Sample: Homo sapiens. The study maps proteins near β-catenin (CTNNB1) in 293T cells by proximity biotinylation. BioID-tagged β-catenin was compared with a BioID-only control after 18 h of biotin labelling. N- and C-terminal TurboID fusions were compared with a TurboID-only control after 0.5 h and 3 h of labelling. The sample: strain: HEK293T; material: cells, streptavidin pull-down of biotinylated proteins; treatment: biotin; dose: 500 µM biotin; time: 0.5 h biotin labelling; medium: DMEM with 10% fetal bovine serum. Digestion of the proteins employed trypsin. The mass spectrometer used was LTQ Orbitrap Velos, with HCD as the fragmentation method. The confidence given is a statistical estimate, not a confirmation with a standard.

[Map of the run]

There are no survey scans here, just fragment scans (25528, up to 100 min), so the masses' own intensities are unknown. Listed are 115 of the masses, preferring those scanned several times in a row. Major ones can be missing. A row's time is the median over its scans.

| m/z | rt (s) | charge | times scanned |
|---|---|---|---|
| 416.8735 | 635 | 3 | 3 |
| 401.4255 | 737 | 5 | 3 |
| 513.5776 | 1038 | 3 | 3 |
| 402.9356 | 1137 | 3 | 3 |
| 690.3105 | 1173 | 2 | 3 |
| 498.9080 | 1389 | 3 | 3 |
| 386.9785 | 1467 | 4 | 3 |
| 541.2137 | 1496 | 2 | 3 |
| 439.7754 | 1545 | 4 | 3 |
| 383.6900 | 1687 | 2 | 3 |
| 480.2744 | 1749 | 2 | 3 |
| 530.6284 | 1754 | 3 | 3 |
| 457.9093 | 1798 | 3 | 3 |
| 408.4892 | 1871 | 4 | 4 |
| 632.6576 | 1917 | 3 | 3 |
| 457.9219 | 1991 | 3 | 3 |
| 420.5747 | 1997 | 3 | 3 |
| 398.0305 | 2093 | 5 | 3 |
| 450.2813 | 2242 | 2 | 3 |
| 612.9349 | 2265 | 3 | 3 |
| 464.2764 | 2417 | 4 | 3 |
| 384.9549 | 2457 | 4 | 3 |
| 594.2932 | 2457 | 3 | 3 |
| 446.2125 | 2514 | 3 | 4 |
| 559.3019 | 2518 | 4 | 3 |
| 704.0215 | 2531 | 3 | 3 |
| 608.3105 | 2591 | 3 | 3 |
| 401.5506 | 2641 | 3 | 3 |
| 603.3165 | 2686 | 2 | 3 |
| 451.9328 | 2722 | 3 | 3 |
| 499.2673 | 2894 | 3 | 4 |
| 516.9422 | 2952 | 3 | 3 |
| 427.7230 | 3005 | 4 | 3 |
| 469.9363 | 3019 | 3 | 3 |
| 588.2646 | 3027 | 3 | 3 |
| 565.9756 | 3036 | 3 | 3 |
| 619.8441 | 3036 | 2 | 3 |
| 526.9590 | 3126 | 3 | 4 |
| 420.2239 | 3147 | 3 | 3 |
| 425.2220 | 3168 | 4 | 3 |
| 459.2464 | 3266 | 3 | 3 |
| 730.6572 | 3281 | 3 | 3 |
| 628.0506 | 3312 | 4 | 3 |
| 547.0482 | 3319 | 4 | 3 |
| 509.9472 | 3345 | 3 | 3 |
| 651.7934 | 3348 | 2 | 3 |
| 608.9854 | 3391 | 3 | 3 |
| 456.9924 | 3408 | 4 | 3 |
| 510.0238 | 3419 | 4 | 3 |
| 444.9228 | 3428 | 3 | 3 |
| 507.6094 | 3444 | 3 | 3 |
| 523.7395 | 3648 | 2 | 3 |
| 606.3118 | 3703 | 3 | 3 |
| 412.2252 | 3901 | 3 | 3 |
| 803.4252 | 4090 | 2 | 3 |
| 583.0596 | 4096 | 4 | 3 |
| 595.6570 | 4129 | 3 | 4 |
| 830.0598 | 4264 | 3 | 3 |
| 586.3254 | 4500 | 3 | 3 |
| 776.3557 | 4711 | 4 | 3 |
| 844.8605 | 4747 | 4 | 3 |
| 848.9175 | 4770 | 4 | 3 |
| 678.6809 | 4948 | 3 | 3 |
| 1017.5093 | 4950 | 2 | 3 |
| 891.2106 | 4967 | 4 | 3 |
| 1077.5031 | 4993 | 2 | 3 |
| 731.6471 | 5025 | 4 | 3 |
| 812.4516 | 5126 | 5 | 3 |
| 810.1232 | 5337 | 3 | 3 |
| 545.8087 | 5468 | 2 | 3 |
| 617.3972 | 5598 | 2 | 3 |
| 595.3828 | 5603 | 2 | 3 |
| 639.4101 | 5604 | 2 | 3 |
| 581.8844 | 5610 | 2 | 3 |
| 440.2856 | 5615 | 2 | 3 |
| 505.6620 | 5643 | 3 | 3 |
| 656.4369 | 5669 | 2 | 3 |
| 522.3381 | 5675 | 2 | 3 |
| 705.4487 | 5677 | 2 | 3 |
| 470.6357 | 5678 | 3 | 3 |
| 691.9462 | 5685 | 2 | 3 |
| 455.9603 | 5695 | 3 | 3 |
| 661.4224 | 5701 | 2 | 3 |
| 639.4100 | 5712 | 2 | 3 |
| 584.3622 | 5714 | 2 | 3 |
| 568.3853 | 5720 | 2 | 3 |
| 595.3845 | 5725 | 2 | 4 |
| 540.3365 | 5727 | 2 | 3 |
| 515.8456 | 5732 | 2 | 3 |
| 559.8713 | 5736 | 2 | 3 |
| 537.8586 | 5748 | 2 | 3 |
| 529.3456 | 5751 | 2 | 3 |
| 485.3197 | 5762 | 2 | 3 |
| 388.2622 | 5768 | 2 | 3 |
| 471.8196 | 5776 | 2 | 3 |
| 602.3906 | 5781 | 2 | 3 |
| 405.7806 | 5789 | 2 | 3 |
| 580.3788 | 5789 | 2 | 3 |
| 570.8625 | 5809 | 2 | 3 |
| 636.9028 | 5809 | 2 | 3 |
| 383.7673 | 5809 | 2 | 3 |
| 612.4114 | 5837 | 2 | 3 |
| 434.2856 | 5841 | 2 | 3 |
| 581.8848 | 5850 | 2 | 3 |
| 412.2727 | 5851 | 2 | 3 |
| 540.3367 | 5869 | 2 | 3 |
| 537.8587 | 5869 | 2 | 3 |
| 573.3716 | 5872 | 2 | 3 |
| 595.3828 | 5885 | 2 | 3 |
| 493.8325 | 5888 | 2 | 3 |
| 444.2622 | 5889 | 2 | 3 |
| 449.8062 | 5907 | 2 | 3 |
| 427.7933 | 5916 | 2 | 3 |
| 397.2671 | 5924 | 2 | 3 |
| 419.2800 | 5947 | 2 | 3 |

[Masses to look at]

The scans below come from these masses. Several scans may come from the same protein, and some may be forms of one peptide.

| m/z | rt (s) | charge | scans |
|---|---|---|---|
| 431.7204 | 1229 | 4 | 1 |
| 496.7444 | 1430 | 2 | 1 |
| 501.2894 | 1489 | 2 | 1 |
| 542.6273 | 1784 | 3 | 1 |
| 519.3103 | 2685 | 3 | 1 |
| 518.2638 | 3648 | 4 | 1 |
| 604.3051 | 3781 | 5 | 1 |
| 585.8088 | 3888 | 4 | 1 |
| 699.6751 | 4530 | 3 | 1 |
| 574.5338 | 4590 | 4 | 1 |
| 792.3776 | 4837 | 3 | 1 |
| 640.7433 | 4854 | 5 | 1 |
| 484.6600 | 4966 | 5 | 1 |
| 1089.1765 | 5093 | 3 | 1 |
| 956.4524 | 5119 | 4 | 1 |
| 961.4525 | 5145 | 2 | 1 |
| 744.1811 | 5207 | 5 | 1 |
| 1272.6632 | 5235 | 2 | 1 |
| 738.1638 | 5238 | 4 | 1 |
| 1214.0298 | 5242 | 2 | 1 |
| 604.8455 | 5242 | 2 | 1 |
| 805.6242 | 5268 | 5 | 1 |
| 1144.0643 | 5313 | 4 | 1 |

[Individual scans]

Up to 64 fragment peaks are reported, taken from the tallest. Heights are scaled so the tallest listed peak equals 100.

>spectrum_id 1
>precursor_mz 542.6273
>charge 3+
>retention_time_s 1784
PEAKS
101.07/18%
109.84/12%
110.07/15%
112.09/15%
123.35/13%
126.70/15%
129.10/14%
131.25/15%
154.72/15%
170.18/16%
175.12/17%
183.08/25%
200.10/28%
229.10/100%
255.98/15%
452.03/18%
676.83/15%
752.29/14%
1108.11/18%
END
What each peak is: -
Putative peptide: unassigned

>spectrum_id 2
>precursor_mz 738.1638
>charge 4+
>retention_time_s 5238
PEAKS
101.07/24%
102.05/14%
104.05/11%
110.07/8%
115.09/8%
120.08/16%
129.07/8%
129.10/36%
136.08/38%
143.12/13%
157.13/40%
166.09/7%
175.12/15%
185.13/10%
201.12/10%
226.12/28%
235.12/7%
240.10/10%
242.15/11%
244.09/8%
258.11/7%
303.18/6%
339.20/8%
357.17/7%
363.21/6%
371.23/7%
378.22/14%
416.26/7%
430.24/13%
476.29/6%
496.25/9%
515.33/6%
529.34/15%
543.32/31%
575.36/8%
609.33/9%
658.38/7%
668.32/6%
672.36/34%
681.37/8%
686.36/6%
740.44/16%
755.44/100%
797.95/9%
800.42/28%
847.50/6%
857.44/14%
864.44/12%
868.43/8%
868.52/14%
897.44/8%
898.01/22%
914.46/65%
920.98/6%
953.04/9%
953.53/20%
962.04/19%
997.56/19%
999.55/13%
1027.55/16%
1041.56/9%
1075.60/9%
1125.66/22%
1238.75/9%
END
What each peak is:
175.12: y1 +R
303.18: y2 +Q
416.26: y3 +L
529.34: y4 +L
658.38: y5 +E
755.44: y6 +P
378.22: y6^2+
868.52: y7 +L
997.56: y8 +E
1125.66: y9 +K
1238.75: y10 +I
740.44: y12^2+ +QL
797.95: y13^2+ +D
847.50: y14^2+ +V
898.01: y15^2+ +T
962.04: y16^2+ +Q
1075.60: y19^2+ +GGI
430.24: b4
543.32: b5 +I
672.36: b6 +E
800.42: b7 +Q
857.44: b8 +G
914.46: b9 +G
1027.55: b10 +I
1041.56: b19^2+
953.04: y16-H2O^2+
953.53: y16-NH3^2+
897.44: b9-NH3
515.33: a5
999.55: a10
201.12: int(TV)
240.10: int(EQ-H2O)
242.15: int(IQ)
244.09: int(DQ)
258.11: int(EQ)
357.17: int(DQL)
371.23: int(IKE)
101.07: Q immonium
102.05: E immonium
Putative peptide: SRSVIEQGGIQTVDQLIKELPELLQR (near certain, 99%)
Source protein: Programmed cell death 6-interacting protein (PDCD6IP, Q8WUM4)

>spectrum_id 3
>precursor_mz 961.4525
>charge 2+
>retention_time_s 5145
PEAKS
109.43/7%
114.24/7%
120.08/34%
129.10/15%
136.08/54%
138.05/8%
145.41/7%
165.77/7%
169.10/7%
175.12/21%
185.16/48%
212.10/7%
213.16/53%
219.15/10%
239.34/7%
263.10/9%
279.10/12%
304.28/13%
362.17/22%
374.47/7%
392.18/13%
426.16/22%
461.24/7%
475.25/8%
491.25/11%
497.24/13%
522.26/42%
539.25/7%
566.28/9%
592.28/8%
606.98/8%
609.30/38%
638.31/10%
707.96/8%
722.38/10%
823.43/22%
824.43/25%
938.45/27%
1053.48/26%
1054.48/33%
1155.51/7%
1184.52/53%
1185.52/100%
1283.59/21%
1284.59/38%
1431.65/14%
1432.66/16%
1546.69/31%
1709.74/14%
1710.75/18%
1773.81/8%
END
What each peak is: -
Putative peptide: none found

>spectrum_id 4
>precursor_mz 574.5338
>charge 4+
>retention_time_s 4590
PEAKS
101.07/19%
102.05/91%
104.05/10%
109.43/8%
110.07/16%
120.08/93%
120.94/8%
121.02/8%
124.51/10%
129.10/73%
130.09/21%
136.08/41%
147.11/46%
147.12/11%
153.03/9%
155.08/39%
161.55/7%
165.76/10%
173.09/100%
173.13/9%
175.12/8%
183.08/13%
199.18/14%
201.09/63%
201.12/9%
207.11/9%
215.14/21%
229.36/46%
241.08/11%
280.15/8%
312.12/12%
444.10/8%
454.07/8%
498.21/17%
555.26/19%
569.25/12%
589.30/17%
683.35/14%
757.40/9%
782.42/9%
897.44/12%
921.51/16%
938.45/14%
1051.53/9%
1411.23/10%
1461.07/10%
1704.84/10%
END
What each peak is:
147.11: y1 +K
555.26: y4 +NMY
683.35: y5 +K
782.42: y6 +V
897.44: y7 +D
589.30: y14^3+
201.09: b2 +AE
129.10: y1-H2O
130.09: y1-NH3
183.08: b2-H2O
312.12: b3-H2O
173.09: a2
102.05: E immonium
104.05: M immonium
136.08: Y immonium
Putative peptide: AEEAEELRLDLEDVKNMYK (very likely, 90%)
Source protein: TATA element modulatory factor (TMF1, P82094)

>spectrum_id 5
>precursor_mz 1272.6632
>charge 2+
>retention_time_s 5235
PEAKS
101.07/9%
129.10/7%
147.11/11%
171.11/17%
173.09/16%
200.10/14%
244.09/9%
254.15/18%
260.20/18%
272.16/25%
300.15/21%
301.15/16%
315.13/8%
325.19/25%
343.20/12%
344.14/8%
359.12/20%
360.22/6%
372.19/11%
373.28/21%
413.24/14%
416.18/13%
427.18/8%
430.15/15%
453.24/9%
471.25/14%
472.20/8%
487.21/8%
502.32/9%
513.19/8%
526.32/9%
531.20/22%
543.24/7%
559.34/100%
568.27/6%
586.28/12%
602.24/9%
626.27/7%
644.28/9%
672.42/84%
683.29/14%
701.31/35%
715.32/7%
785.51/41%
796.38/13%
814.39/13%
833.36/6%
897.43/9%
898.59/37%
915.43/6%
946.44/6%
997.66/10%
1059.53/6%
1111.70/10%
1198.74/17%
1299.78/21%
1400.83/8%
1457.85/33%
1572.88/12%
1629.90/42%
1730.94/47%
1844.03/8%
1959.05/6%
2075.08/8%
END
What each peak is:
147.11: y1 +K
260.20: y2 +L
373.28: y3 +L
502.32: y4 +E
559.34: y5 +G
672.42: y6 +I
785.51: y7 +I
898.59: y8 +L
997.66: y9 +V
1111.70: y10 +N
1198.74: y11 +S
1299.78: y12 +T
1400.83: y13 +T
1457.85: y14 +G
1572.88: y15 +D
1629.90: y16 +G
1730.94: y17 +T
1844.03: y18 +I
1959.05: y19 +D
171.11: b2 +VA
272.16: b3 +T
343.20: b4 +A
471.25: b5 +Q
586.28: b6 +D
701.31: b7 +D
814.39: b8 +I
915.43: b9 +T
129.10: y1-H2O
254.15: b3-H2O
325.19: b4-H2O
453.24: b5-H2O
568.27: b6-H2O
683.29: b7-H2O
796.38: b8-H2O
897.43: b9-H2O
173.09: int(AT)
200.10: int(AQ)
244.09: int(QD)
300.15: int(IGE)
301.15: int(TAQ)
315.13: int(AQD)
344.14: int(DDI)
359.12: int(QDD)
372.19: int(ATAQ)
413.24: int(IIGE)
416.18: int(TAQD)
430.15: int(AQDD)
472.20: int(QDDI)
101.07: Q immonium
Putative peptide: VATAQDDITGDGTTSNVLIIGELLK (very likely, 90%)
Source protein: T-complex protein 1 subunit zeta (CCT6A, P40227)

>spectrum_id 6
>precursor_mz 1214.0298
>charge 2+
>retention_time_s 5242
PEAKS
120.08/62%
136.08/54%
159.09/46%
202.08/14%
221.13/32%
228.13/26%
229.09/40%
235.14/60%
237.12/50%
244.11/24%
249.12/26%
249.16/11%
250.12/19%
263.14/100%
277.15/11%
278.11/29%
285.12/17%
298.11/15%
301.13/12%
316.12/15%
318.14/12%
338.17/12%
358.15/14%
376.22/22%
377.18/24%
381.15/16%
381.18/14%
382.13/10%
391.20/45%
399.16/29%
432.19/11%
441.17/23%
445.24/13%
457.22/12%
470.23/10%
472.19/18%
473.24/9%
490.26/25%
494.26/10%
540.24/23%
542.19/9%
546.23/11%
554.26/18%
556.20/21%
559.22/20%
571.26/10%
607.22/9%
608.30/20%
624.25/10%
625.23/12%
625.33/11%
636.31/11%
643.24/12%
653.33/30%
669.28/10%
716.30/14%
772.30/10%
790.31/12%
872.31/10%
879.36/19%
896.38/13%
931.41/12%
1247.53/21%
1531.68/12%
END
What each peak is:
237.12: y2 +FA
338.17: y3 +T
896.38: y8
263.14: b2 +VY
376.22: b3 +I
490.26: b4 +N
653.33: b5 +Y
931.41: b7 +YD
1247.53: b10 +MNA
1531.68: b13 +ANV
879.36: y8-NH3
473.24: b4-NH3
235.14: a2
625.33: a5
202.08: int(NS)
221.13: int(TF-CO)
228.13: int(IN)
229.09: int(NN)
244.11: int(GW)
249.12: int(TF)
249.16: int(YI-CO)
250.12: int(NY-CO)
277.15: int(YI)
278.11: int(NY)
298.11: int(NNS-H2O)
301.13: int(WN)
316.12: int(NNS)
358.15: int(GWN)
391.20: int(YIN)
441.17: int(NYY)
457.22: int(NVGW)
472.19: int(GWNN)
554.26: int(YINY)
556.20: int(NYYD)
120.08: F immonium
136.08: Y immonium
159.09: W immonium
Putative peptide: VYINYYDMNAANVGWNNSTFA (very likely, 90%)
Source protein: Macrophage migration inhibitory factor (MIF, P14174)

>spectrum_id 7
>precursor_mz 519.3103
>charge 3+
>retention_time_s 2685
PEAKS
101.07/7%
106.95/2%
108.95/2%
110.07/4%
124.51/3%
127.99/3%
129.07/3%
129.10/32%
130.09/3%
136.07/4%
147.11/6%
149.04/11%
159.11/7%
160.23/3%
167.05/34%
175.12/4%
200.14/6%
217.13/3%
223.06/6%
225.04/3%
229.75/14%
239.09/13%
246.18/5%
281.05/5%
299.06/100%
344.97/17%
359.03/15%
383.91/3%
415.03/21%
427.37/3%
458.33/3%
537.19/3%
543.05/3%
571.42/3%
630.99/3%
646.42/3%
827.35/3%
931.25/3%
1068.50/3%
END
What each peak is:
147.11: y1 +K
246.18: y2 +V
458.33: y4 +LV
571.42: y5 +L
200.14: b2 +AK
129.10: y1-H2O
130.09: y1-NH3
101.07: Q immonium
Putative peptide: AKAGVQSGTNALLVVK (very likely, 90%)
Source protein: RNA polymerase II-associated factor 1 homolog (PAF1, Q8N7H5)

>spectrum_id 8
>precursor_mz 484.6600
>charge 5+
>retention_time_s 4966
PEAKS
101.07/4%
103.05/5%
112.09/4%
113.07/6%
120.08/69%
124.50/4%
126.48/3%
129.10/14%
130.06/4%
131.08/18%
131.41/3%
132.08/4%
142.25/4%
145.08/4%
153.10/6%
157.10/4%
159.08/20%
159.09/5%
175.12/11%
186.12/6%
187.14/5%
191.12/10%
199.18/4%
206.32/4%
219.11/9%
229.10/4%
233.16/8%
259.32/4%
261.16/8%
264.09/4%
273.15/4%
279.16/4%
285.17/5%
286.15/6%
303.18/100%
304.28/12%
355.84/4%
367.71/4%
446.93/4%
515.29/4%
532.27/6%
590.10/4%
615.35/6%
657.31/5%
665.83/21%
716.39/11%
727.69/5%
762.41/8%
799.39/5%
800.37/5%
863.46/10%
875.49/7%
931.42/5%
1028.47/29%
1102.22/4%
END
What each peak is:
175.12: y1 +R
303.18: y2 +Q
799.39: y6
665.83: y10^2+
159.08: b2 +TG
532.27: b6
716.39: b8 +IA
863.46: b9 +F
285.17: y2-H2O
286.15: y2-NH3
657.31: y10-NH3^2+
131.08: a2
186.12: int(GK)
191.12: int(AF-CO)
219.11: int(AF)
229.10: int(PM)
233.16: int(FL-CO)
261.16: int(FL)
273.15: int(SGK)
101.07: Q immonium
112.09: R-NH3 immonium
120.08: F immonium
800.37: y6 13C
Putative peptide: TGSGKTIAFLLPMFRHIMDQR (very likely, 90%)
Source protein: Probable ATP-dependent RNA helicase DDX46 (DDX46, Q7L014)

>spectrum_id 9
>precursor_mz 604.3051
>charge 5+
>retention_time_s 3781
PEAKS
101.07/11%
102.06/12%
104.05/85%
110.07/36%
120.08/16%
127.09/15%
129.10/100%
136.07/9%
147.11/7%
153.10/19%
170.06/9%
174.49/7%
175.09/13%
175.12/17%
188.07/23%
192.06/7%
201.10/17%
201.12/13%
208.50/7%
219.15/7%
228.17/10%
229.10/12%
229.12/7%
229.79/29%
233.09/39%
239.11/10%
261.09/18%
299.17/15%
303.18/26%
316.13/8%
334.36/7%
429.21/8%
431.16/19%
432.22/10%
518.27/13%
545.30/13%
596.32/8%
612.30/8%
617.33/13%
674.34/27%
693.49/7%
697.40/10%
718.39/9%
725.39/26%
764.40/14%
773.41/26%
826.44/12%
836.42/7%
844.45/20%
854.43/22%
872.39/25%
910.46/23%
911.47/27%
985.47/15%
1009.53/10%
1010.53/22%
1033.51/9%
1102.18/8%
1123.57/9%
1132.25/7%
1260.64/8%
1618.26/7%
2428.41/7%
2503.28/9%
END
What each peak is:
175.12: y1 +R
303.18: y2 +Q
432.22: y3 +E
545.30: y4 +I
674.34: y5 +E
773.41: y6 +V
910.46: y7 +H
1009.53: y8 +V
1123.57: y9 +N
1260.64: y10 +H
261.09: b2 +ME
872.39: b8
985.47: b9 +L
233.09: a2
316.13: int(PMS)
429.21: int(LPMS)
431.16: int(PMSD)
101.07: Q immonium
102.06: E immonium
104.05: M immonium
110.07: H immonium
911.47: y7 13C
Putative peptide: MEVDRSPGLPMSDLKTHNVHVEIEQR (near certain, 99%)
Source protein: Myosin phosphatase Rho-interacting protein (MPRIP, Q6WCQ1)

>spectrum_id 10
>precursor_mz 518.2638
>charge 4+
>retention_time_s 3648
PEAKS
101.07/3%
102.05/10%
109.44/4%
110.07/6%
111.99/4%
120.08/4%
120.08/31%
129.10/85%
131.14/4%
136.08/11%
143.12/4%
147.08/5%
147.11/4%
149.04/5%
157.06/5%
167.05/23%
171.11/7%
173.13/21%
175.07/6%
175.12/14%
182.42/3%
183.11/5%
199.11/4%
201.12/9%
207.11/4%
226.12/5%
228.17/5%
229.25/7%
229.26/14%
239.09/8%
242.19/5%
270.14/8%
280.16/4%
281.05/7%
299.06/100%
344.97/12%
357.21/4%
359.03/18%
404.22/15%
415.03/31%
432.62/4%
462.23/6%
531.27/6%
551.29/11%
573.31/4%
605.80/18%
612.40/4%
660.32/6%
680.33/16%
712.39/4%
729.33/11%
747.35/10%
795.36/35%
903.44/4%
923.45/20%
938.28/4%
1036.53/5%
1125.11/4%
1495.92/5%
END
What each peak is:
175.12: y1 +R
404.22: y3 +TQ
551.29: y4 +F
680.33: y5 +E
795.36: y6 +D
923.45: y7 +K
462.23: y7^2+
1036.53: y8 +L
605.80: y10^2+ +SS
228.17: b2 +VK
357.21: b3 +E
660.32: b6 +ESS
747.35: b7 +S
729.33: b7-H2O
101.07: Q immonium
102.05: E immonium
120.08: F immonium
Putative peptide: VKEESSSISSLKDEFTQR (near certain, 99%)
Source protein: TATA element modulatory factor (TMF1, P82094)

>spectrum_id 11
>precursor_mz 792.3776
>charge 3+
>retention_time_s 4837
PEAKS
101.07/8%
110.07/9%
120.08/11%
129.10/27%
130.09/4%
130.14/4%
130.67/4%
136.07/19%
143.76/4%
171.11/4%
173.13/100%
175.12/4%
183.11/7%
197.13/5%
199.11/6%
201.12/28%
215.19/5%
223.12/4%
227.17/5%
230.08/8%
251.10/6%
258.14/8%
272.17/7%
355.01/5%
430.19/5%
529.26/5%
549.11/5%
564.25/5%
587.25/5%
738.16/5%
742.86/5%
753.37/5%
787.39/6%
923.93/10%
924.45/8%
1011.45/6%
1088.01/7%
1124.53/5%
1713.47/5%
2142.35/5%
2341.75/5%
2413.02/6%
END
What each peak is:
175.12: y1 +R
787.39: y13^2+
923.93: y16^2+ +ASD
1088.01: y20^2+
201.12: b2 +SL
258.14: b3 +G
430.19: b5 +GD
529.26: b6 +V
1011.45: y8-NH3
1124.53: y9-NH3
183.11: b2-H2O
173.13: a2
171.11: int(LG)
227.17: int(LI)
230.08: int(GGD)
251.10: int(YS)
120.08: F immonium
136.07: Y immonium
924.45: y16^2+ 13C
Putative peptide: SLGGDVASDGDFLIFEGNRYSR (very likely, 90%)
Source protein: Transcription elongation factor SPT5 (SUPT5H, O00267)

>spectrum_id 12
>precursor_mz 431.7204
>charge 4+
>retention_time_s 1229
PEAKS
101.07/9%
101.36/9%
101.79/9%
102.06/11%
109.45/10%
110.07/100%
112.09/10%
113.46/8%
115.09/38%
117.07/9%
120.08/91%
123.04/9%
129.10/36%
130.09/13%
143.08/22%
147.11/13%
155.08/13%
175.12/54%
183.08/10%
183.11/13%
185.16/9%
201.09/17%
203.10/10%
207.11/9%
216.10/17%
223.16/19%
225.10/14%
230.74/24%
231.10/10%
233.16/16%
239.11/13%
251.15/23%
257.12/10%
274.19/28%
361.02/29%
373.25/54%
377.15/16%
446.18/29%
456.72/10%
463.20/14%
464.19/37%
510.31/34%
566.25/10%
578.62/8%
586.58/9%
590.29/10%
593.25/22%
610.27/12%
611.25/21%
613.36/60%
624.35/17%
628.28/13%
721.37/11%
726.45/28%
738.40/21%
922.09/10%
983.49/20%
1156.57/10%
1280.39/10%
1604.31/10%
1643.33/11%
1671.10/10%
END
What each peak is:
175.12: y1 +R
274.19: y2 +V
373.25: y3 +V
510.31: y4 +H
624.35: y5 +N
738.40: y6 +N
983.49: y9 +GST
257.12: b2 +QQ
628.28: b5 +HSF
721.37: y6-NH3
239.11: b2-H2O
377.15: b3-NH3
463.20: b4-H2O
464.19: b4-NH3
610.27: b5-H2O
611.25: b5-NH3
101.07: a1
216.10: int(TN)
225.10: int(HS)
110.07: H immonium
112.09: R-NH3 immonium
120.08: F immonium
Putative peptide: QQHSFIGSTNNHVVR (near certain, 99%)
Source protein: Plakophilin-4 (PKP4, Q99569)

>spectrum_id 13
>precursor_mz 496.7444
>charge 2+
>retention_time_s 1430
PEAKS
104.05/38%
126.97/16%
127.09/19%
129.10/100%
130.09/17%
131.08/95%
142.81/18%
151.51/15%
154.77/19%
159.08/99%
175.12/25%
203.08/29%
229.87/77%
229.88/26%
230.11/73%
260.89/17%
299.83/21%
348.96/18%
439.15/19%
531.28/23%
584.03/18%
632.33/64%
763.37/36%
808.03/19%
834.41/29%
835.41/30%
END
What each peak is:
175.12: y1 +R
531.28: y4 +LNE
632.33: y5 +T
763.37: y6 +M
834.41: y7 +A
159.08: b2 +SA
230.11: b3 +A
131.08: a2
203.08: int(AM)
104.05: M immonium
835.41: y7 13C
Putative peptide: SAAMTLNER (near certain, 99%)
Source protein: Bcl-2-associated transcription factor 1 (BCLAF1, Q9NYF8)

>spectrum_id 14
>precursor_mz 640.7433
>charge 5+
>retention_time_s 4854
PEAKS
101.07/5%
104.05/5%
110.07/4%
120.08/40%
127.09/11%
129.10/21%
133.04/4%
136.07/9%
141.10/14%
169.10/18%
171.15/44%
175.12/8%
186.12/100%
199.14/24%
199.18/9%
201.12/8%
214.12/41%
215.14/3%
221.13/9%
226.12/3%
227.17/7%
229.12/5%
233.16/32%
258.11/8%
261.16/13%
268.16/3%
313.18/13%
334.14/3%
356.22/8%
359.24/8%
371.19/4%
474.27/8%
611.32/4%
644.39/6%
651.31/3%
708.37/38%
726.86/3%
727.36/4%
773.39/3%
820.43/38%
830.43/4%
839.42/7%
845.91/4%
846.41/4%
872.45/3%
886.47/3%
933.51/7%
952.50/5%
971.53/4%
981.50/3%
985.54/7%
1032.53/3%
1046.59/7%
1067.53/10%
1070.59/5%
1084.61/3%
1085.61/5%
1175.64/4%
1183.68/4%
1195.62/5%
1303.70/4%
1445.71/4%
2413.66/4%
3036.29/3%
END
What each peak is:
175.12: y1 +R
359.24: y3 +LA
474.27: y4 +D
611.32: y5 +H
708.37: y6 +P
839.42: y7 +M
952.50: y8 +L
1067.53: y9 +D
1195.62: y10 +K
1445.71: y12 +SY
845.91: y15^2+ +SGT
1032.53: y18^2+ +FLL
214.12: b2 +NV
313.18: b3 +V
186.12: a2
171.15: int(VV-CO)
199.14: int(VV)
199.18: int(LL-CO)
201.12: int(LS)
227.17: int(LL)
229.12: int(DL)
371.19: int(VVDG)
104.05: M immonium
110.07: H immonium
120.08: F immonium
136.07: Y immonium
846.41: y15^2+ 13C
Putative peptide: NVVVVDGVRTPFLLSGTSYKDLMPHDLAR (near certain, 99%)
Source protein: Trifunctional enzyme subunit beta, mitochondrial (HADHB, P55084)
Likely also present: LFADAVQELLPQYKER (3+, m/z 640.68): b2 261.16, y6 820.43, y7 933.51, y8 1046.59, y9 1175.64, y10 1303.70

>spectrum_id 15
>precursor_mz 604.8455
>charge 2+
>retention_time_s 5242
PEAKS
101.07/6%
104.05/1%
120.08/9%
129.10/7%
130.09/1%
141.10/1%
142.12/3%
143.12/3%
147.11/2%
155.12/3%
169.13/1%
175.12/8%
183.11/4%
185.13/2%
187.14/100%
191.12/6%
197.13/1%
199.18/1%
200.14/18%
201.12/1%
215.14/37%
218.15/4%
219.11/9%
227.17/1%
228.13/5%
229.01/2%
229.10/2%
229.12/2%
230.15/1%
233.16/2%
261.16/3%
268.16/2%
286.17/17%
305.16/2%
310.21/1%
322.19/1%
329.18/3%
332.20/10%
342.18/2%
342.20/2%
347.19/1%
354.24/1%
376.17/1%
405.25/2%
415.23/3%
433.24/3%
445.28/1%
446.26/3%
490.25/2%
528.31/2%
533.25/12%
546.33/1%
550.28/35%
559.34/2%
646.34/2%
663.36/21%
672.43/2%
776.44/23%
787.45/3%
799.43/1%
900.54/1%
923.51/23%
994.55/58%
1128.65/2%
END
What each peak is:
175.12: y1 +R
322.19: y2 +F
550.28: y4 +PM
663.36: y5 +L
776.44: y6 +L
923.51: y7 +F
994.55: y8 +A
215.14: b2 +TI
286.17: b3 +A
433.24: b4 +F
546.33: b5 +L
305.16: y2-NH3
533.25: y4-NH3
646.34: y5-NH3
197.13: b2-H2O
268.16: b3-H2O
415.23: b4-H2O
528.31: b5-H2O
187.14: a2
405.25: a4
185.13: int(IA)
191.12: int(AF-CO)
199.18: int(LL-CO)
219.11: int(AF)
227.17: int(LL)
229.10: int(PM)
233.16: int(FL-CO)
261.16: int(FL)
332.20: int(IAF)
376.17: int(PMF)
445.28: int(IAFL)
104.05: M immonium
120.08: F immonium
Putative peptide: TIAFLLPMFR (near certain, 99%)
Source protein: Probable ATP-dependent RNA helicase DDX46 (DDX46, Q7L014)
Likely also present: NINITKDLLDLLVEAK (3+, m/z 604.69): y1 147.11, y2 218.15, b2 228.13, b3 342.18, y3 347.19, y4 446.26, y5 559.34, y6 672.43, y7 787.45, b7 799.43, y8 900.54, y10 1128.65

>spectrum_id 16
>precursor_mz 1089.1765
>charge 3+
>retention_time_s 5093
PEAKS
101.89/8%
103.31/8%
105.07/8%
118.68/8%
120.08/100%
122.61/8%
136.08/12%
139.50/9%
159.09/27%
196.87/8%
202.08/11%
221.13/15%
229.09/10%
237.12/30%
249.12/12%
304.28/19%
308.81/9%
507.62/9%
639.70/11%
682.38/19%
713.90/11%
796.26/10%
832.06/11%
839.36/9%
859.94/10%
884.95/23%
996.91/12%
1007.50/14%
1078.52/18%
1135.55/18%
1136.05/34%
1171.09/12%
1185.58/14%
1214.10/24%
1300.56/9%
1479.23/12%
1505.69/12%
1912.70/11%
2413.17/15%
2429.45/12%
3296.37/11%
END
What each peak is:
237.12: y2 +FA
839.36: y7
682.38: b6
884.95: b14^2+
1007.50: b16^2+ +MN
1078.52: b18^2+ +AA
1136.05: b19^2+ +N(deam)
1185.58: b20^2+ +V
1214.10: b21^2+ +G
202.08: int(NS)
221.13: int(TF-CO)
229.09: int(NN)
249.12: int(TF)
120.08: F immonium
136.08: Y immonium
159.09: W immonium
Putative peptide: LRISPDRVYINYYDMNAAN(deam)VGWNNSTFA (long shot, 35%)
Source protein: Macrophage migration inhibitory factor (MIF, P14174), if the peptide is right

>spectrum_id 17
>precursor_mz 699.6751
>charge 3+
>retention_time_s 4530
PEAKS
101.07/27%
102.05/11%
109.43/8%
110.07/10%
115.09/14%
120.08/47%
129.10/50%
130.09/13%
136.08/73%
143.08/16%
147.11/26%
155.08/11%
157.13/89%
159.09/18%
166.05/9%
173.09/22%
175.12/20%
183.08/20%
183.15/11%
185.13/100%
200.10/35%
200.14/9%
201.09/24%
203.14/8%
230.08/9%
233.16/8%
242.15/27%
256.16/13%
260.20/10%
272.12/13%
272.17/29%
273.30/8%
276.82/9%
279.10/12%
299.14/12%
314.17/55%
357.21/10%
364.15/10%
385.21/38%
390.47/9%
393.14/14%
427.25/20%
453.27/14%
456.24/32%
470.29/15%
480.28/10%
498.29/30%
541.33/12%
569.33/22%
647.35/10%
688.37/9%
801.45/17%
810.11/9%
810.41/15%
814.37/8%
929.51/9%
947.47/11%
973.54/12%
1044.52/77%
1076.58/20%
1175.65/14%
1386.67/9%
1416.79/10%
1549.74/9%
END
What each peak is:
147.11: y1 +K
260.20: y2 +I
647.35: y5 +NSW
810.41: y6 +Y
947.47: y7 +H
1044.52: y8 +P
1386.67: y11 +DNL
1549.74: y12 +Y
185.13: b2 +IA
256.16: b3 +A
385.21: b4 +E
129.10: y1-H2O
130.09: y1-NH3
157.13: a2
357.21: a4
272.12: int(AAE)
364.15: int(AEY)
393.14: int(YDN)
102.05: E immonium
110.07: H immonium
136.08: Y immonium
159.09: W immonium
Putative peptide: IAAEYYDNLPHYNSWIK (near certain, 99%)
Source protein: Sphingolipid delta(4)-desaturase DES1 (DEGS1, O15121)

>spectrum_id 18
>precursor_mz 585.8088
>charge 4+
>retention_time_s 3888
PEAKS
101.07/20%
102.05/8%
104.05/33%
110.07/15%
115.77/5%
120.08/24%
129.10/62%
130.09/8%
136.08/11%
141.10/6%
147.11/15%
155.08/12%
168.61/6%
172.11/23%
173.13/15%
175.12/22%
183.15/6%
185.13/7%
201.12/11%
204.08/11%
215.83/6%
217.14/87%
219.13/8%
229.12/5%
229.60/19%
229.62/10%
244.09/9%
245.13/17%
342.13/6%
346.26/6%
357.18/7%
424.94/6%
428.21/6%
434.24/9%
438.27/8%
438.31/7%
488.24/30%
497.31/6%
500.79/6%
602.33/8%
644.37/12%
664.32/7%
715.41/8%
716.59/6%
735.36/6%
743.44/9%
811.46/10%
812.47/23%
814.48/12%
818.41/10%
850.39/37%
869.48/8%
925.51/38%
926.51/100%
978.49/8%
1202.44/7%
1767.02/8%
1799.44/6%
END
What each peak is:
175.12: y1 +R
434.24: y4 +STA
664.32: y6 +TE
735.36: y7 +A
850.39: y8 +D
978.49: y9 +K
201.12: b2 +IS
173.13: a2
101.07: Q immonium
102.05: E immonium
136.08: Y immonium
Putative peptide: ISQGPYKGYIGVVKDATESTAR (very likely, 90%)
Source protein: Transcription elongation factor SPT5 (SUPT5H, O00267)

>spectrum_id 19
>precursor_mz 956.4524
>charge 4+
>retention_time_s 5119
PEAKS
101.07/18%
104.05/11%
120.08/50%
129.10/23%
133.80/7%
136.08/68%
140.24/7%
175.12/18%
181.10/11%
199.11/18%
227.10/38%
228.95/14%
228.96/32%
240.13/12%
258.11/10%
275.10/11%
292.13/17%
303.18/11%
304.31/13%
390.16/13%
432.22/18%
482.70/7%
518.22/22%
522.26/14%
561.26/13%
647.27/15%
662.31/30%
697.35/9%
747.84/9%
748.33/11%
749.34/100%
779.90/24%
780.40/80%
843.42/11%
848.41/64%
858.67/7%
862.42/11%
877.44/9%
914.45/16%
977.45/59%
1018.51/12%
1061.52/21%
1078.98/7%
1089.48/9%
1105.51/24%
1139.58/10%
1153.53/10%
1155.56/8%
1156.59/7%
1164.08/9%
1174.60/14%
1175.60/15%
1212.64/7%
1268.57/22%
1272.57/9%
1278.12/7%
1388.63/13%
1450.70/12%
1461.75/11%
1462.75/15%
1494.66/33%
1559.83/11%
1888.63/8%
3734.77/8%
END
What each peak is:
175.12: y1 +R
303.18: y2 +Q
432.22: y3 +E
561.26: y4 +E
662.31: y5 +T
749.34: y6 +S
848.41: y7 +V
977.45: y8 +E
1105.51: y9 +Q
1268.57: y10 +Y
1494.66: y12 +PE
747.84: y12^2+
843.42: b8
914.45: b9 +A
1061.52: b10 +F
1174.60: b11 +I
1450.70: b13 +FE
1018.51: b18^2+
1164.08: b20^2+ +YQ
240.13: b2-H2O
697.35: b7-NH3
522.26: b10-H2O^2+
1156.59: b11-H2O
1155.56: b20-NH3^2+
199.11: int(PE-CO)
227.10: int(PE)
258.11: int(QE)
292.13: int(YQ)
390.16: int(PEY)
518.22: int(YQPE)
647.27: int(PEYQE)
101.07: Q immonium
120.08: F immonium
136.08: Y immonium
748.33: y12^2+ 13C
1175.60: b11 13C
Putative peptide: EKAANSLEAFIFETQDKLYQPEYQEVSTEEQR isolated at M+2 (very likely, 95%)
Source protein: Hypoxia up-regulated protein 1 (HYOU1, Q9Y4L1)

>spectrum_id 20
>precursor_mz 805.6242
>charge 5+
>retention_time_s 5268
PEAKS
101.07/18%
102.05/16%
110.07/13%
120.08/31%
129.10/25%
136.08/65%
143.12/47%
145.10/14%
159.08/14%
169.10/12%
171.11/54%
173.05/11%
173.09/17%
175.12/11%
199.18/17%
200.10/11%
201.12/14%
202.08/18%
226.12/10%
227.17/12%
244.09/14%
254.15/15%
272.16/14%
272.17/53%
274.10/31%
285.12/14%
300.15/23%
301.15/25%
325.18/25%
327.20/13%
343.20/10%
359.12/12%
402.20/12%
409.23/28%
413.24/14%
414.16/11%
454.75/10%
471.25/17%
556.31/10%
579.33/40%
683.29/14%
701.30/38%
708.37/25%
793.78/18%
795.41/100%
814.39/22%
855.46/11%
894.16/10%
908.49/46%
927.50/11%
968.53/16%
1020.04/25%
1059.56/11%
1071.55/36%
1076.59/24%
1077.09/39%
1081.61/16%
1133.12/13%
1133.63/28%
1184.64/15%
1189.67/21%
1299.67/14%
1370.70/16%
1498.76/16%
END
Compared with scan 5, the neutral mass is about 1479.77 Da heavier. Recurring here: scan 5's b2, b3, b4, b5, b7 and b8.
What each peak is:
175.12: y1 +R
272.17: y2 +P
409.23: y3 +H
579.33: y5 +GL
708.37: y6 +E
795.41: y7 +S
908.49: y8 +I
454.75: y8^2+
1071.55: y9 +Y
1184.64: y10 +L
1299.67: y11 +D
1370.70: y12 +A
1498.76: y13 +Q
1020.04: y18^2+
1076.59: y19^2+ +I
1133.12: y20^2+ +I
1189.67: y21^2+ +L
171.11: b2 +VA
272.16: b3 +T
343.20: b4 +A
471.25: b5 +Q
701.30: b7 +DD
814.39: b8 +I
254.15: b3-H2O
325.18: b4-H2O
683.29: b7-H2O
143.12: a2
145.10: int(AT-CO)
159.08: int(TG)
173.05: int(GD)
173.09: int(AT)
199.18: int(LI-CO)
200.10: int(AQ)
201.12: int(IS)
202.08: int(SN)
227.17: int(LI)
244.09: int(QD)
274.10: int(TGD)
300.15: int(IGE)
301.15: int(TAQ)
327.20: int(NVL)
359.12: int(QDD)
402.20: int(TSNV)
413.24: int(IIGE)
101.07: Q immonium
102.05: E immonium
110.07: H immonium
136.08: Y immonium
1077.09: y19^2+ 13C
1133.63: y20^2+ 13C
Putative peptide: VATAQDDITGDGTTSNVLIIGELLKQADLYISEGLHPR (near certain, 99%)
Source protein: T-complex protein 1 subunit zeta (CCT6A, P40227)

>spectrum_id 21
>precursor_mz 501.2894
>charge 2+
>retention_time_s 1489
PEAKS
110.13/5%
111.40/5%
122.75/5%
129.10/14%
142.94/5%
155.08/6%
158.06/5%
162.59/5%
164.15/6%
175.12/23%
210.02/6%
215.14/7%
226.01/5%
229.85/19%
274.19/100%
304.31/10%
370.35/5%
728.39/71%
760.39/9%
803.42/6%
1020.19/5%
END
What each peak is:
175.12: y1 +R
274.19: y2 +V
728.39: b8
Putative peptide: SSVAAAQLVR (long shot, 35%)
Source protein: Terminal uridylyltransferase 4 (TUT4, Q5TAX3), if the peptide is right

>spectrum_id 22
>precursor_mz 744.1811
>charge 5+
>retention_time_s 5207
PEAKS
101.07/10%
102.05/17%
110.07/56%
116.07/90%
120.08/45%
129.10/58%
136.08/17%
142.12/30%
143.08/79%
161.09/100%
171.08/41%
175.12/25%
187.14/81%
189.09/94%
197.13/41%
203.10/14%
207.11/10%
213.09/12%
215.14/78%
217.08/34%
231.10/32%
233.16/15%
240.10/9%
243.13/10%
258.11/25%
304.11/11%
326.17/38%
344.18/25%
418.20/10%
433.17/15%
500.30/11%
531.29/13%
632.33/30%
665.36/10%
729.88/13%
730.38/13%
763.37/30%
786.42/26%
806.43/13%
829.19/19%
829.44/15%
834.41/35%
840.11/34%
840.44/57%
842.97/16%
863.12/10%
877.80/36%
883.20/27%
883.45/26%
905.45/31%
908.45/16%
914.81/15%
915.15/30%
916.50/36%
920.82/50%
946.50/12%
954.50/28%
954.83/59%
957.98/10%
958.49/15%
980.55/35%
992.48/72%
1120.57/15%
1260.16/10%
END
Compared with scan 13, the neutral mass is about 2724.39 Da heavier. Recurring here: that scan's y1, y4, y5, y6 and y7.
What each peak is:
175.12: y1 +R
418.20: y3 +NE
531.29: y4 +L
632.33: y5 +T
763.37: y6 +M
834.41: y7 +A
905.45: y8 +A
992.48: y9 +S
1120.57: y10 +K
908.45: y15^2+
957.98: y16^2+ +V
863.12: y22^3+
946.50: y24^3+ +HI
189.09: b2 +ST
171.08: b2-H2O
258.11: b3-H2O
161.09: a2
304.11: int(SES)
101.07: Q immonium
102.05: E immonium
110.07: H immonium
120.08: F immonium
136.08: Y immonium
958.49: y16^2+ 13C
Putative peptide: STSESFIQHIVSLVHHVKEQYFKSAAMTLNER (very likely, 90%)
Source protein: Bcl-2-associated transcription factor 1 (BCLAF1, Q9NYF8)

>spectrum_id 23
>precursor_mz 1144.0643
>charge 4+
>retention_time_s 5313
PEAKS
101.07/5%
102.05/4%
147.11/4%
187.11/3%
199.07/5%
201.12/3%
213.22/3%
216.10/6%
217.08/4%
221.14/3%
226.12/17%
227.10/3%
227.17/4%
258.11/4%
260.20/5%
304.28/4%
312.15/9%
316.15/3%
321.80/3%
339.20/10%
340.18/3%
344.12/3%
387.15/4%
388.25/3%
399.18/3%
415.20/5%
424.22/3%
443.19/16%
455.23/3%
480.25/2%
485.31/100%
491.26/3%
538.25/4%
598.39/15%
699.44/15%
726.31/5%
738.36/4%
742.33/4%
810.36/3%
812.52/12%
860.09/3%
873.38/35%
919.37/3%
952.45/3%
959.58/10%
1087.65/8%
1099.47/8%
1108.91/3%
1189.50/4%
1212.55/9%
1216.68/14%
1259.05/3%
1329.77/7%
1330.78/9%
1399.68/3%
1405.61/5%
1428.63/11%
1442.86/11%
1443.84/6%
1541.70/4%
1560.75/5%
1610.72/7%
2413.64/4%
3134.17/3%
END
What each peak is:
147.11: y1 +K
260.20: y2 +L
388.25: y3 +Q
485.31: y4 +P
598.39: y5 +L
699.44: y6 +T
812.52: y7 +L
959.58: y8 +F
1087.65: y9 +Q
1216.68: y10 +E
1329.77: y11 +L
1442.86: y12 +L
344.12: b3 +MPD
443.19: b4 +V
726.31: b7 +PDA
873.38: b8 +F
1099.47: b10 +PE
1212.55: b11 +L
1428.63: b13 +SE
1541.70: b14 +L
1610.72: b15-H2O
415.20: a4
187.11: int(SV)
199.07: int(SE-H2O)
201.12: int(LS)
216.10: int(SQ)
217.08: int(SE)
226.12: int(PQ)
227.10: int(PE)
227.17: int(LL)
258.11: int(EQ)
312.15: int(PDV)
339.20: int(LPQ)
340.18: int(PEL)
387.15: int(EQE)
101.07: Q immonium
102.05: E immonium
1330.78: y11 13C
1443.84: y12 13C
Putative peptide: MPDVPDAFPELSELSVSQLTDMNEQEEVLLEQFLTLPQLK (near certain, 99%)
Source protein: Vacuolar protein sorting-associated protein 37A (VPS37A, Q8NEZ2)

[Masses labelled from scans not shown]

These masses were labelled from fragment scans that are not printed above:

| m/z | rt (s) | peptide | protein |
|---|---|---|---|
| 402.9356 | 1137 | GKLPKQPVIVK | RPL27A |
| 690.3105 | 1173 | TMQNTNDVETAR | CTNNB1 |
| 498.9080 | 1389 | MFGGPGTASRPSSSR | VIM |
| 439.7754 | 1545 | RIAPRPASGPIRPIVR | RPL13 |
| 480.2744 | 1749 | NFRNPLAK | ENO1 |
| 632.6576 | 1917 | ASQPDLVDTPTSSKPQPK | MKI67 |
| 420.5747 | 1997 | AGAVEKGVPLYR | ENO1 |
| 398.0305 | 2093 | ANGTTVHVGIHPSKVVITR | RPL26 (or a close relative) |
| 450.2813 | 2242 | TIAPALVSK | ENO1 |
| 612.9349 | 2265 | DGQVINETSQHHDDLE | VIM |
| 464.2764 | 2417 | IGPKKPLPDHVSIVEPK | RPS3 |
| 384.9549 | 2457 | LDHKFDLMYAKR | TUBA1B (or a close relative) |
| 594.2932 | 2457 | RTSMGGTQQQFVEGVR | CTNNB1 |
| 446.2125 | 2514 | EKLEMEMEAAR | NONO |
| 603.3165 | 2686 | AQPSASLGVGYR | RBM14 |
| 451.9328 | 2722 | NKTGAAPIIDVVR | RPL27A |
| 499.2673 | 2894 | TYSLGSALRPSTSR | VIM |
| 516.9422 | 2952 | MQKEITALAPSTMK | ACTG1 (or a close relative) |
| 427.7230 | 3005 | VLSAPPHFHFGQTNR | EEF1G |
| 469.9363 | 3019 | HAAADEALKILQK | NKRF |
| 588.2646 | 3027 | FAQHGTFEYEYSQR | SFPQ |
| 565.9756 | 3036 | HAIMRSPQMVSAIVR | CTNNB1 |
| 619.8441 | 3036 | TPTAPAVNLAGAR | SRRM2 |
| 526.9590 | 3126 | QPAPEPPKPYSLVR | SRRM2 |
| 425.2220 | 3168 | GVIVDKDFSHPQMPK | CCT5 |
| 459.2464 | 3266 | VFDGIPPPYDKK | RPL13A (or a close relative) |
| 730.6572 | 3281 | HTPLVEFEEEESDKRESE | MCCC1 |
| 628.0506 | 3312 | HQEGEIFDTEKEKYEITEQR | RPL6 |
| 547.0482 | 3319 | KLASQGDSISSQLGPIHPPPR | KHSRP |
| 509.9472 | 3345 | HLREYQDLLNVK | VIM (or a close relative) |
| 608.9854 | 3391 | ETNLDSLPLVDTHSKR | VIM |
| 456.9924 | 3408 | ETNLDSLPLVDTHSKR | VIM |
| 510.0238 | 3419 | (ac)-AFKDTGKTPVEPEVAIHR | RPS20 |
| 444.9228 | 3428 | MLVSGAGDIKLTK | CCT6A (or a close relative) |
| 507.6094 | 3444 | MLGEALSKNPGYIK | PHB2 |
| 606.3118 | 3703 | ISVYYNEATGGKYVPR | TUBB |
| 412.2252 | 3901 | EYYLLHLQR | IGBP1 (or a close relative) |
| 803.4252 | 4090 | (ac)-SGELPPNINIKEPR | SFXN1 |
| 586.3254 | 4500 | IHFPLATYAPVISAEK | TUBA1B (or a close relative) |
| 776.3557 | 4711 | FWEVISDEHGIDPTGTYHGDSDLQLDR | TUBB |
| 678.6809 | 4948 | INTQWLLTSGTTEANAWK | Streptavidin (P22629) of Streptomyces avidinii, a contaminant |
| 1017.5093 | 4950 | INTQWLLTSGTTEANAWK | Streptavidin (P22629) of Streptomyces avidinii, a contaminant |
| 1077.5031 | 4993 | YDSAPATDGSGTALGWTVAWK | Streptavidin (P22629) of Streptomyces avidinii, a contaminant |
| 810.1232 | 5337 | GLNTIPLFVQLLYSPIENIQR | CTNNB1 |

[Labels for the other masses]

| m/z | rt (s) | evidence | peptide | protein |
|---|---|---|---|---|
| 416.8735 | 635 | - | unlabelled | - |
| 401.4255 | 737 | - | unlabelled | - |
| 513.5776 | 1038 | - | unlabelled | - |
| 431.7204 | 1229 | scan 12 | QQHSFIGSTNNHVVR | PKP4 |
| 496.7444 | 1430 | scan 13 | SAAMTLNER | BCLAF1 |
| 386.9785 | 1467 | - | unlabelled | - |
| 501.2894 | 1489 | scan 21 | SSVAAAQLVR (only a guess) | TUT4, if the peptide is right |
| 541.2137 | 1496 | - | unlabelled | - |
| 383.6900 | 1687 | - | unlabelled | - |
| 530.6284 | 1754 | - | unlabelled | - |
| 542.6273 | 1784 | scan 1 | unlabelled | - |
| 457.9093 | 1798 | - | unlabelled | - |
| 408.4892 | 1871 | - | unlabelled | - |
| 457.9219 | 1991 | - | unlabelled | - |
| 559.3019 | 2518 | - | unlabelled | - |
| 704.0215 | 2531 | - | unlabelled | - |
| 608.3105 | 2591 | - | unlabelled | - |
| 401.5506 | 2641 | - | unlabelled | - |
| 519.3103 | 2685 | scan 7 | AKAGVQSGTNALLVVK | PAF1 |
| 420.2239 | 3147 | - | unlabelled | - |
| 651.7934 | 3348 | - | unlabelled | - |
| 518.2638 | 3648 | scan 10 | VKEESSSISSLKDEFTQR | TMF1 |
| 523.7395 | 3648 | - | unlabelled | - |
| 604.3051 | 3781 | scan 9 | MEVDRSPGLPMSDLKTHNVHVEIEQR | MPRIP |
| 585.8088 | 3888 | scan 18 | ISQGPYKGYIGVVKDATESTAR | SUPT5H |
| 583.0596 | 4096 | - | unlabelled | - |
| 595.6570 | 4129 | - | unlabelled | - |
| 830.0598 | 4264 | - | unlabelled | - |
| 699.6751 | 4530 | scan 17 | IAAEYYDNLPHYNSWIK | DEGS1 |
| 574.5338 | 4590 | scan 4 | AEEAEELRLDLEDVKNMYK | TMF1 |
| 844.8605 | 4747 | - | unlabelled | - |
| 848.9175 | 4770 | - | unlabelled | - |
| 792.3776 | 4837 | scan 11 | SLGGDVASDGDFLIFEGNRYSR | SUPT5H |
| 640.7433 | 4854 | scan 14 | NVVVVDGVRTPFLLSGTSYKDLMPHDLAR | HADHB |
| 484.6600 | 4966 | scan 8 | TGSGKTIAFLLPMFRHIMDQR | DDX46 |
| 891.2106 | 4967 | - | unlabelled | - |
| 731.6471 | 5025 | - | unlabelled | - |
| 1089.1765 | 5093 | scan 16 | LRISPDRVYINYYDMNAAN(deam)VGWNNSTFA (only a guess) | MIF, if the peptide is right |
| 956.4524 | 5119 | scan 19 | EKAANSLEAFIFETQDKLYQPEYQEVSTEEQR isolated at M+2 | HYOU1 |
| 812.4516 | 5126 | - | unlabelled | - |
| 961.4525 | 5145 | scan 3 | unlabelled | - |
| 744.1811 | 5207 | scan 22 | STSESFIQHIVSLVHHVKEQYFKSAAMTLNER | BCLAF1 |
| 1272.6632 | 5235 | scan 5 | VATAQDDITGDGTTSNVLIIGELLK | CCT6A |
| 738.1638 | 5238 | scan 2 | SRSVIEQGGIQTVDQLIKELPELLQR | PDCD6IP |
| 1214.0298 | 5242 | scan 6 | VYINYYDMNAANVGWNNSTFA | MIF |
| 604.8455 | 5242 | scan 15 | TIAFLLPMFR | DDX46 |
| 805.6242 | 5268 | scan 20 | VATAQDDITGDGTTSNVLIIGELLKQADLYISEGLHPR | CCT6A |
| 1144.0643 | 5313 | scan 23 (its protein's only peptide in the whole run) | MPDVPDAFPELSELSVSQLTDMNEQEEVLLEQFLTLPQLK | VPS37A (rests on one peptide) |
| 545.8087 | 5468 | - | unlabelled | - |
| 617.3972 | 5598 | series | likely a PEG-type polymer or detergent, one of a series with steps of C2H4O | - |
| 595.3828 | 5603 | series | likely a PEG-type polymer or detergent, one of a series with steps of C2H4O | - |
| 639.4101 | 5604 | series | likely a PEG-type polymer or detergent, one of a series with steps of C2H4O | - |
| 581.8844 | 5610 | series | likely a PEG-type polymer or detergent, one of a series with steps of C2H4O | - |
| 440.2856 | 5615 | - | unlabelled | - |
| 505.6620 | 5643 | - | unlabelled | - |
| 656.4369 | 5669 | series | likely a PEG-type polymer or detergent, one of a series with steps of C2H4O | - |
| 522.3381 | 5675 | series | likely a PEG-type polymer or detergent, one of a series with steps of C2H4O | - |
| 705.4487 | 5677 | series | likely a PEG-type polymer or detergent, one of a series with steps of C2H4O | - |
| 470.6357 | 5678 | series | likely a PEG-type polymer or detergent, one of a series with steps of C2H4O | - |
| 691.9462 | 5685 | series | likely a PEG-type polymer or detergent, one of a series with steps of C2H4O | - |
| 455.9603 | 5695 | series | likely a PEG-type polymer or detergent, one of a series with steps of C2H4O | - |
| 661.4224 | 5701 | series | likely a PEG-type polymer or detergent, one of a series with steps of C2H4O | - |
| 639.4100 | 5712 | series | likely a PEG-type polymer or detergent, one of a series with steps of C2H4O | - |
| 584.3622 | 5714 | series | likely a PEG-type polymer or detergent, one of a series with steps of C2H4O | - |
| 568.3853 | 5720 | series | likely a PEG-type polymer or detergent, one of a series with steps of C2H4O | - |
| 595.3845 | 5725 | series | likely a PEG-type polymer or detergent, one of a series with steps of C2H4O | - |
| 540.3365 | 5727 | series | likely a PEG-type polymer or detergent, one of a series with steps of C2H4O | - |
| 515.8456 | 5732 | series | likely a PEG-type polymer or detergent, one of a series with steps of C2H4O | - |
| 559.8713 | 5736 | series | likely a PEG-type polymer or detergent, one of a series with steps of C2H4O | - |
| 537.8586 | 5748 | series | likely a PEG-type polymer or detergent, one of a series with steps of C2H4O | - |
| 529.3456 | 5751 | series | likely a PEG-type polymer or detergent, one of a series with steps of C2H4O | - |
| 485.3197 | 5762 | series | likely a PEG-type polymer or detergent, one of a series with steps of C2H4O | - |
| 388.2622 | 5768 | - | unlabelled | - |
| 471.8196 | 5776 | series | likely a PEG-type polymer or detergent, one of a series with steps of C2H4O | - |
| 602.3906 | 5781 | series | likely a PEG-type polymer or detergent, one of a series with steps of C2H4O | - |
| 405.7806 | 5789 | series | likely a PEG-type polymer or detergent, one of a series with steps of C2H4O | - |
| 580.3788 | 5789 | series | likely a PEG-type polymer or detergent, one of a series with steps of C2H4O | - |
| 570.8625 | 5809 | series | likely a PEG-type polymer or detergent, one of a series with steps of C2H4O | - |
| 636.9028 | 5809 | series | likely a PEG-type polymer or detergent, one of a series with steps of C2H4O | - |
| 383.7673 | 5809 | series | likely a PEG-type polymer or detergent, one of a series with steps of C2H4O | - |
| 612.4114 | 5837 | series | likely a PEG-type polymer or detergent, one of a series with steps of C2H4O | - |
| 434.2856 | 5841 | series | likely a PEG-type polymer or detergent, one of a series with steps of C2H4O | - |
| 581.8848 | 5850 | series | likely a PEG-type polymer or detergent, one of a series with steps of C2H4O | - |
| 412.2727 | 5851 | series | likely a PEG-type polymer or detergent, one of a series with steps of C2H4O | - |
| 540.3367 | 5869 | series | likely a PEG-type polymer or detergent, one of a series with steps of C2H4O | - |
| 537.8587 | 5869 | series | likely a PEG-type polymer or detergent, one of a series with steps of C2H4O | - |
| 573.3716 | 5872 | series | likely a PEG-type polymer or detergent, one of a series with steps of C2H4O | - |
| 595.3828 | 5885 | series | likely a PEG-type polymer or detergent, one of a series with steps of C2H4O | - |
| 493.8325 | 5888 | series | likely a PEG-type polymer or detergent, one of a series with steps of C2H4O | - |
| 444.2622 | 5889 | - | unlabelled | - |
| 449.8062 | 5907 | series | likely a PEG-type polymer or detergent, one of a series with steps of C2H4O | - |
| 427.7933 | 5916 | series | likely a PEG-type polymer or detergent, one of a series with steps of C2H4O | - |
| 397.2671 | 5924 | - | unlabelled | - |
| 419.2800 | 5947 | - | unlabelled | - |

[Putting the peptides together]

- Scans 4 and 10: 2 peptides of TATA element modulatory factor (TMF1, P82094). These scans cover residues 489-506 and 1063-1081 of its 1093 residues.
- Scans 5 and 20: 2 peptides of T-complex protein 1 subunit zeta (CCT6A, P40227). These scans cover residues 80-117 of its 531 residues.
- Scans 8 and 15: 2 peptides of Probable ATP-dependent RNA helicase DDX46 (DDX46, Q7L014). These scans cover residues 418-438 of its 1031 residues.
- Scans 11 and 18: 2 peptides of Transcription elongation factor SPT5 (SUPT5H, O00267). These scans cover residues 347-368 and 712-733 of its 1087 residues.
- Scans 13 and 22: 2 peptides of Bcl-2-associated transcription factor 1 (BCLAF1, Q9NYF8). These scans cover residues 600-631 of its 920 residues.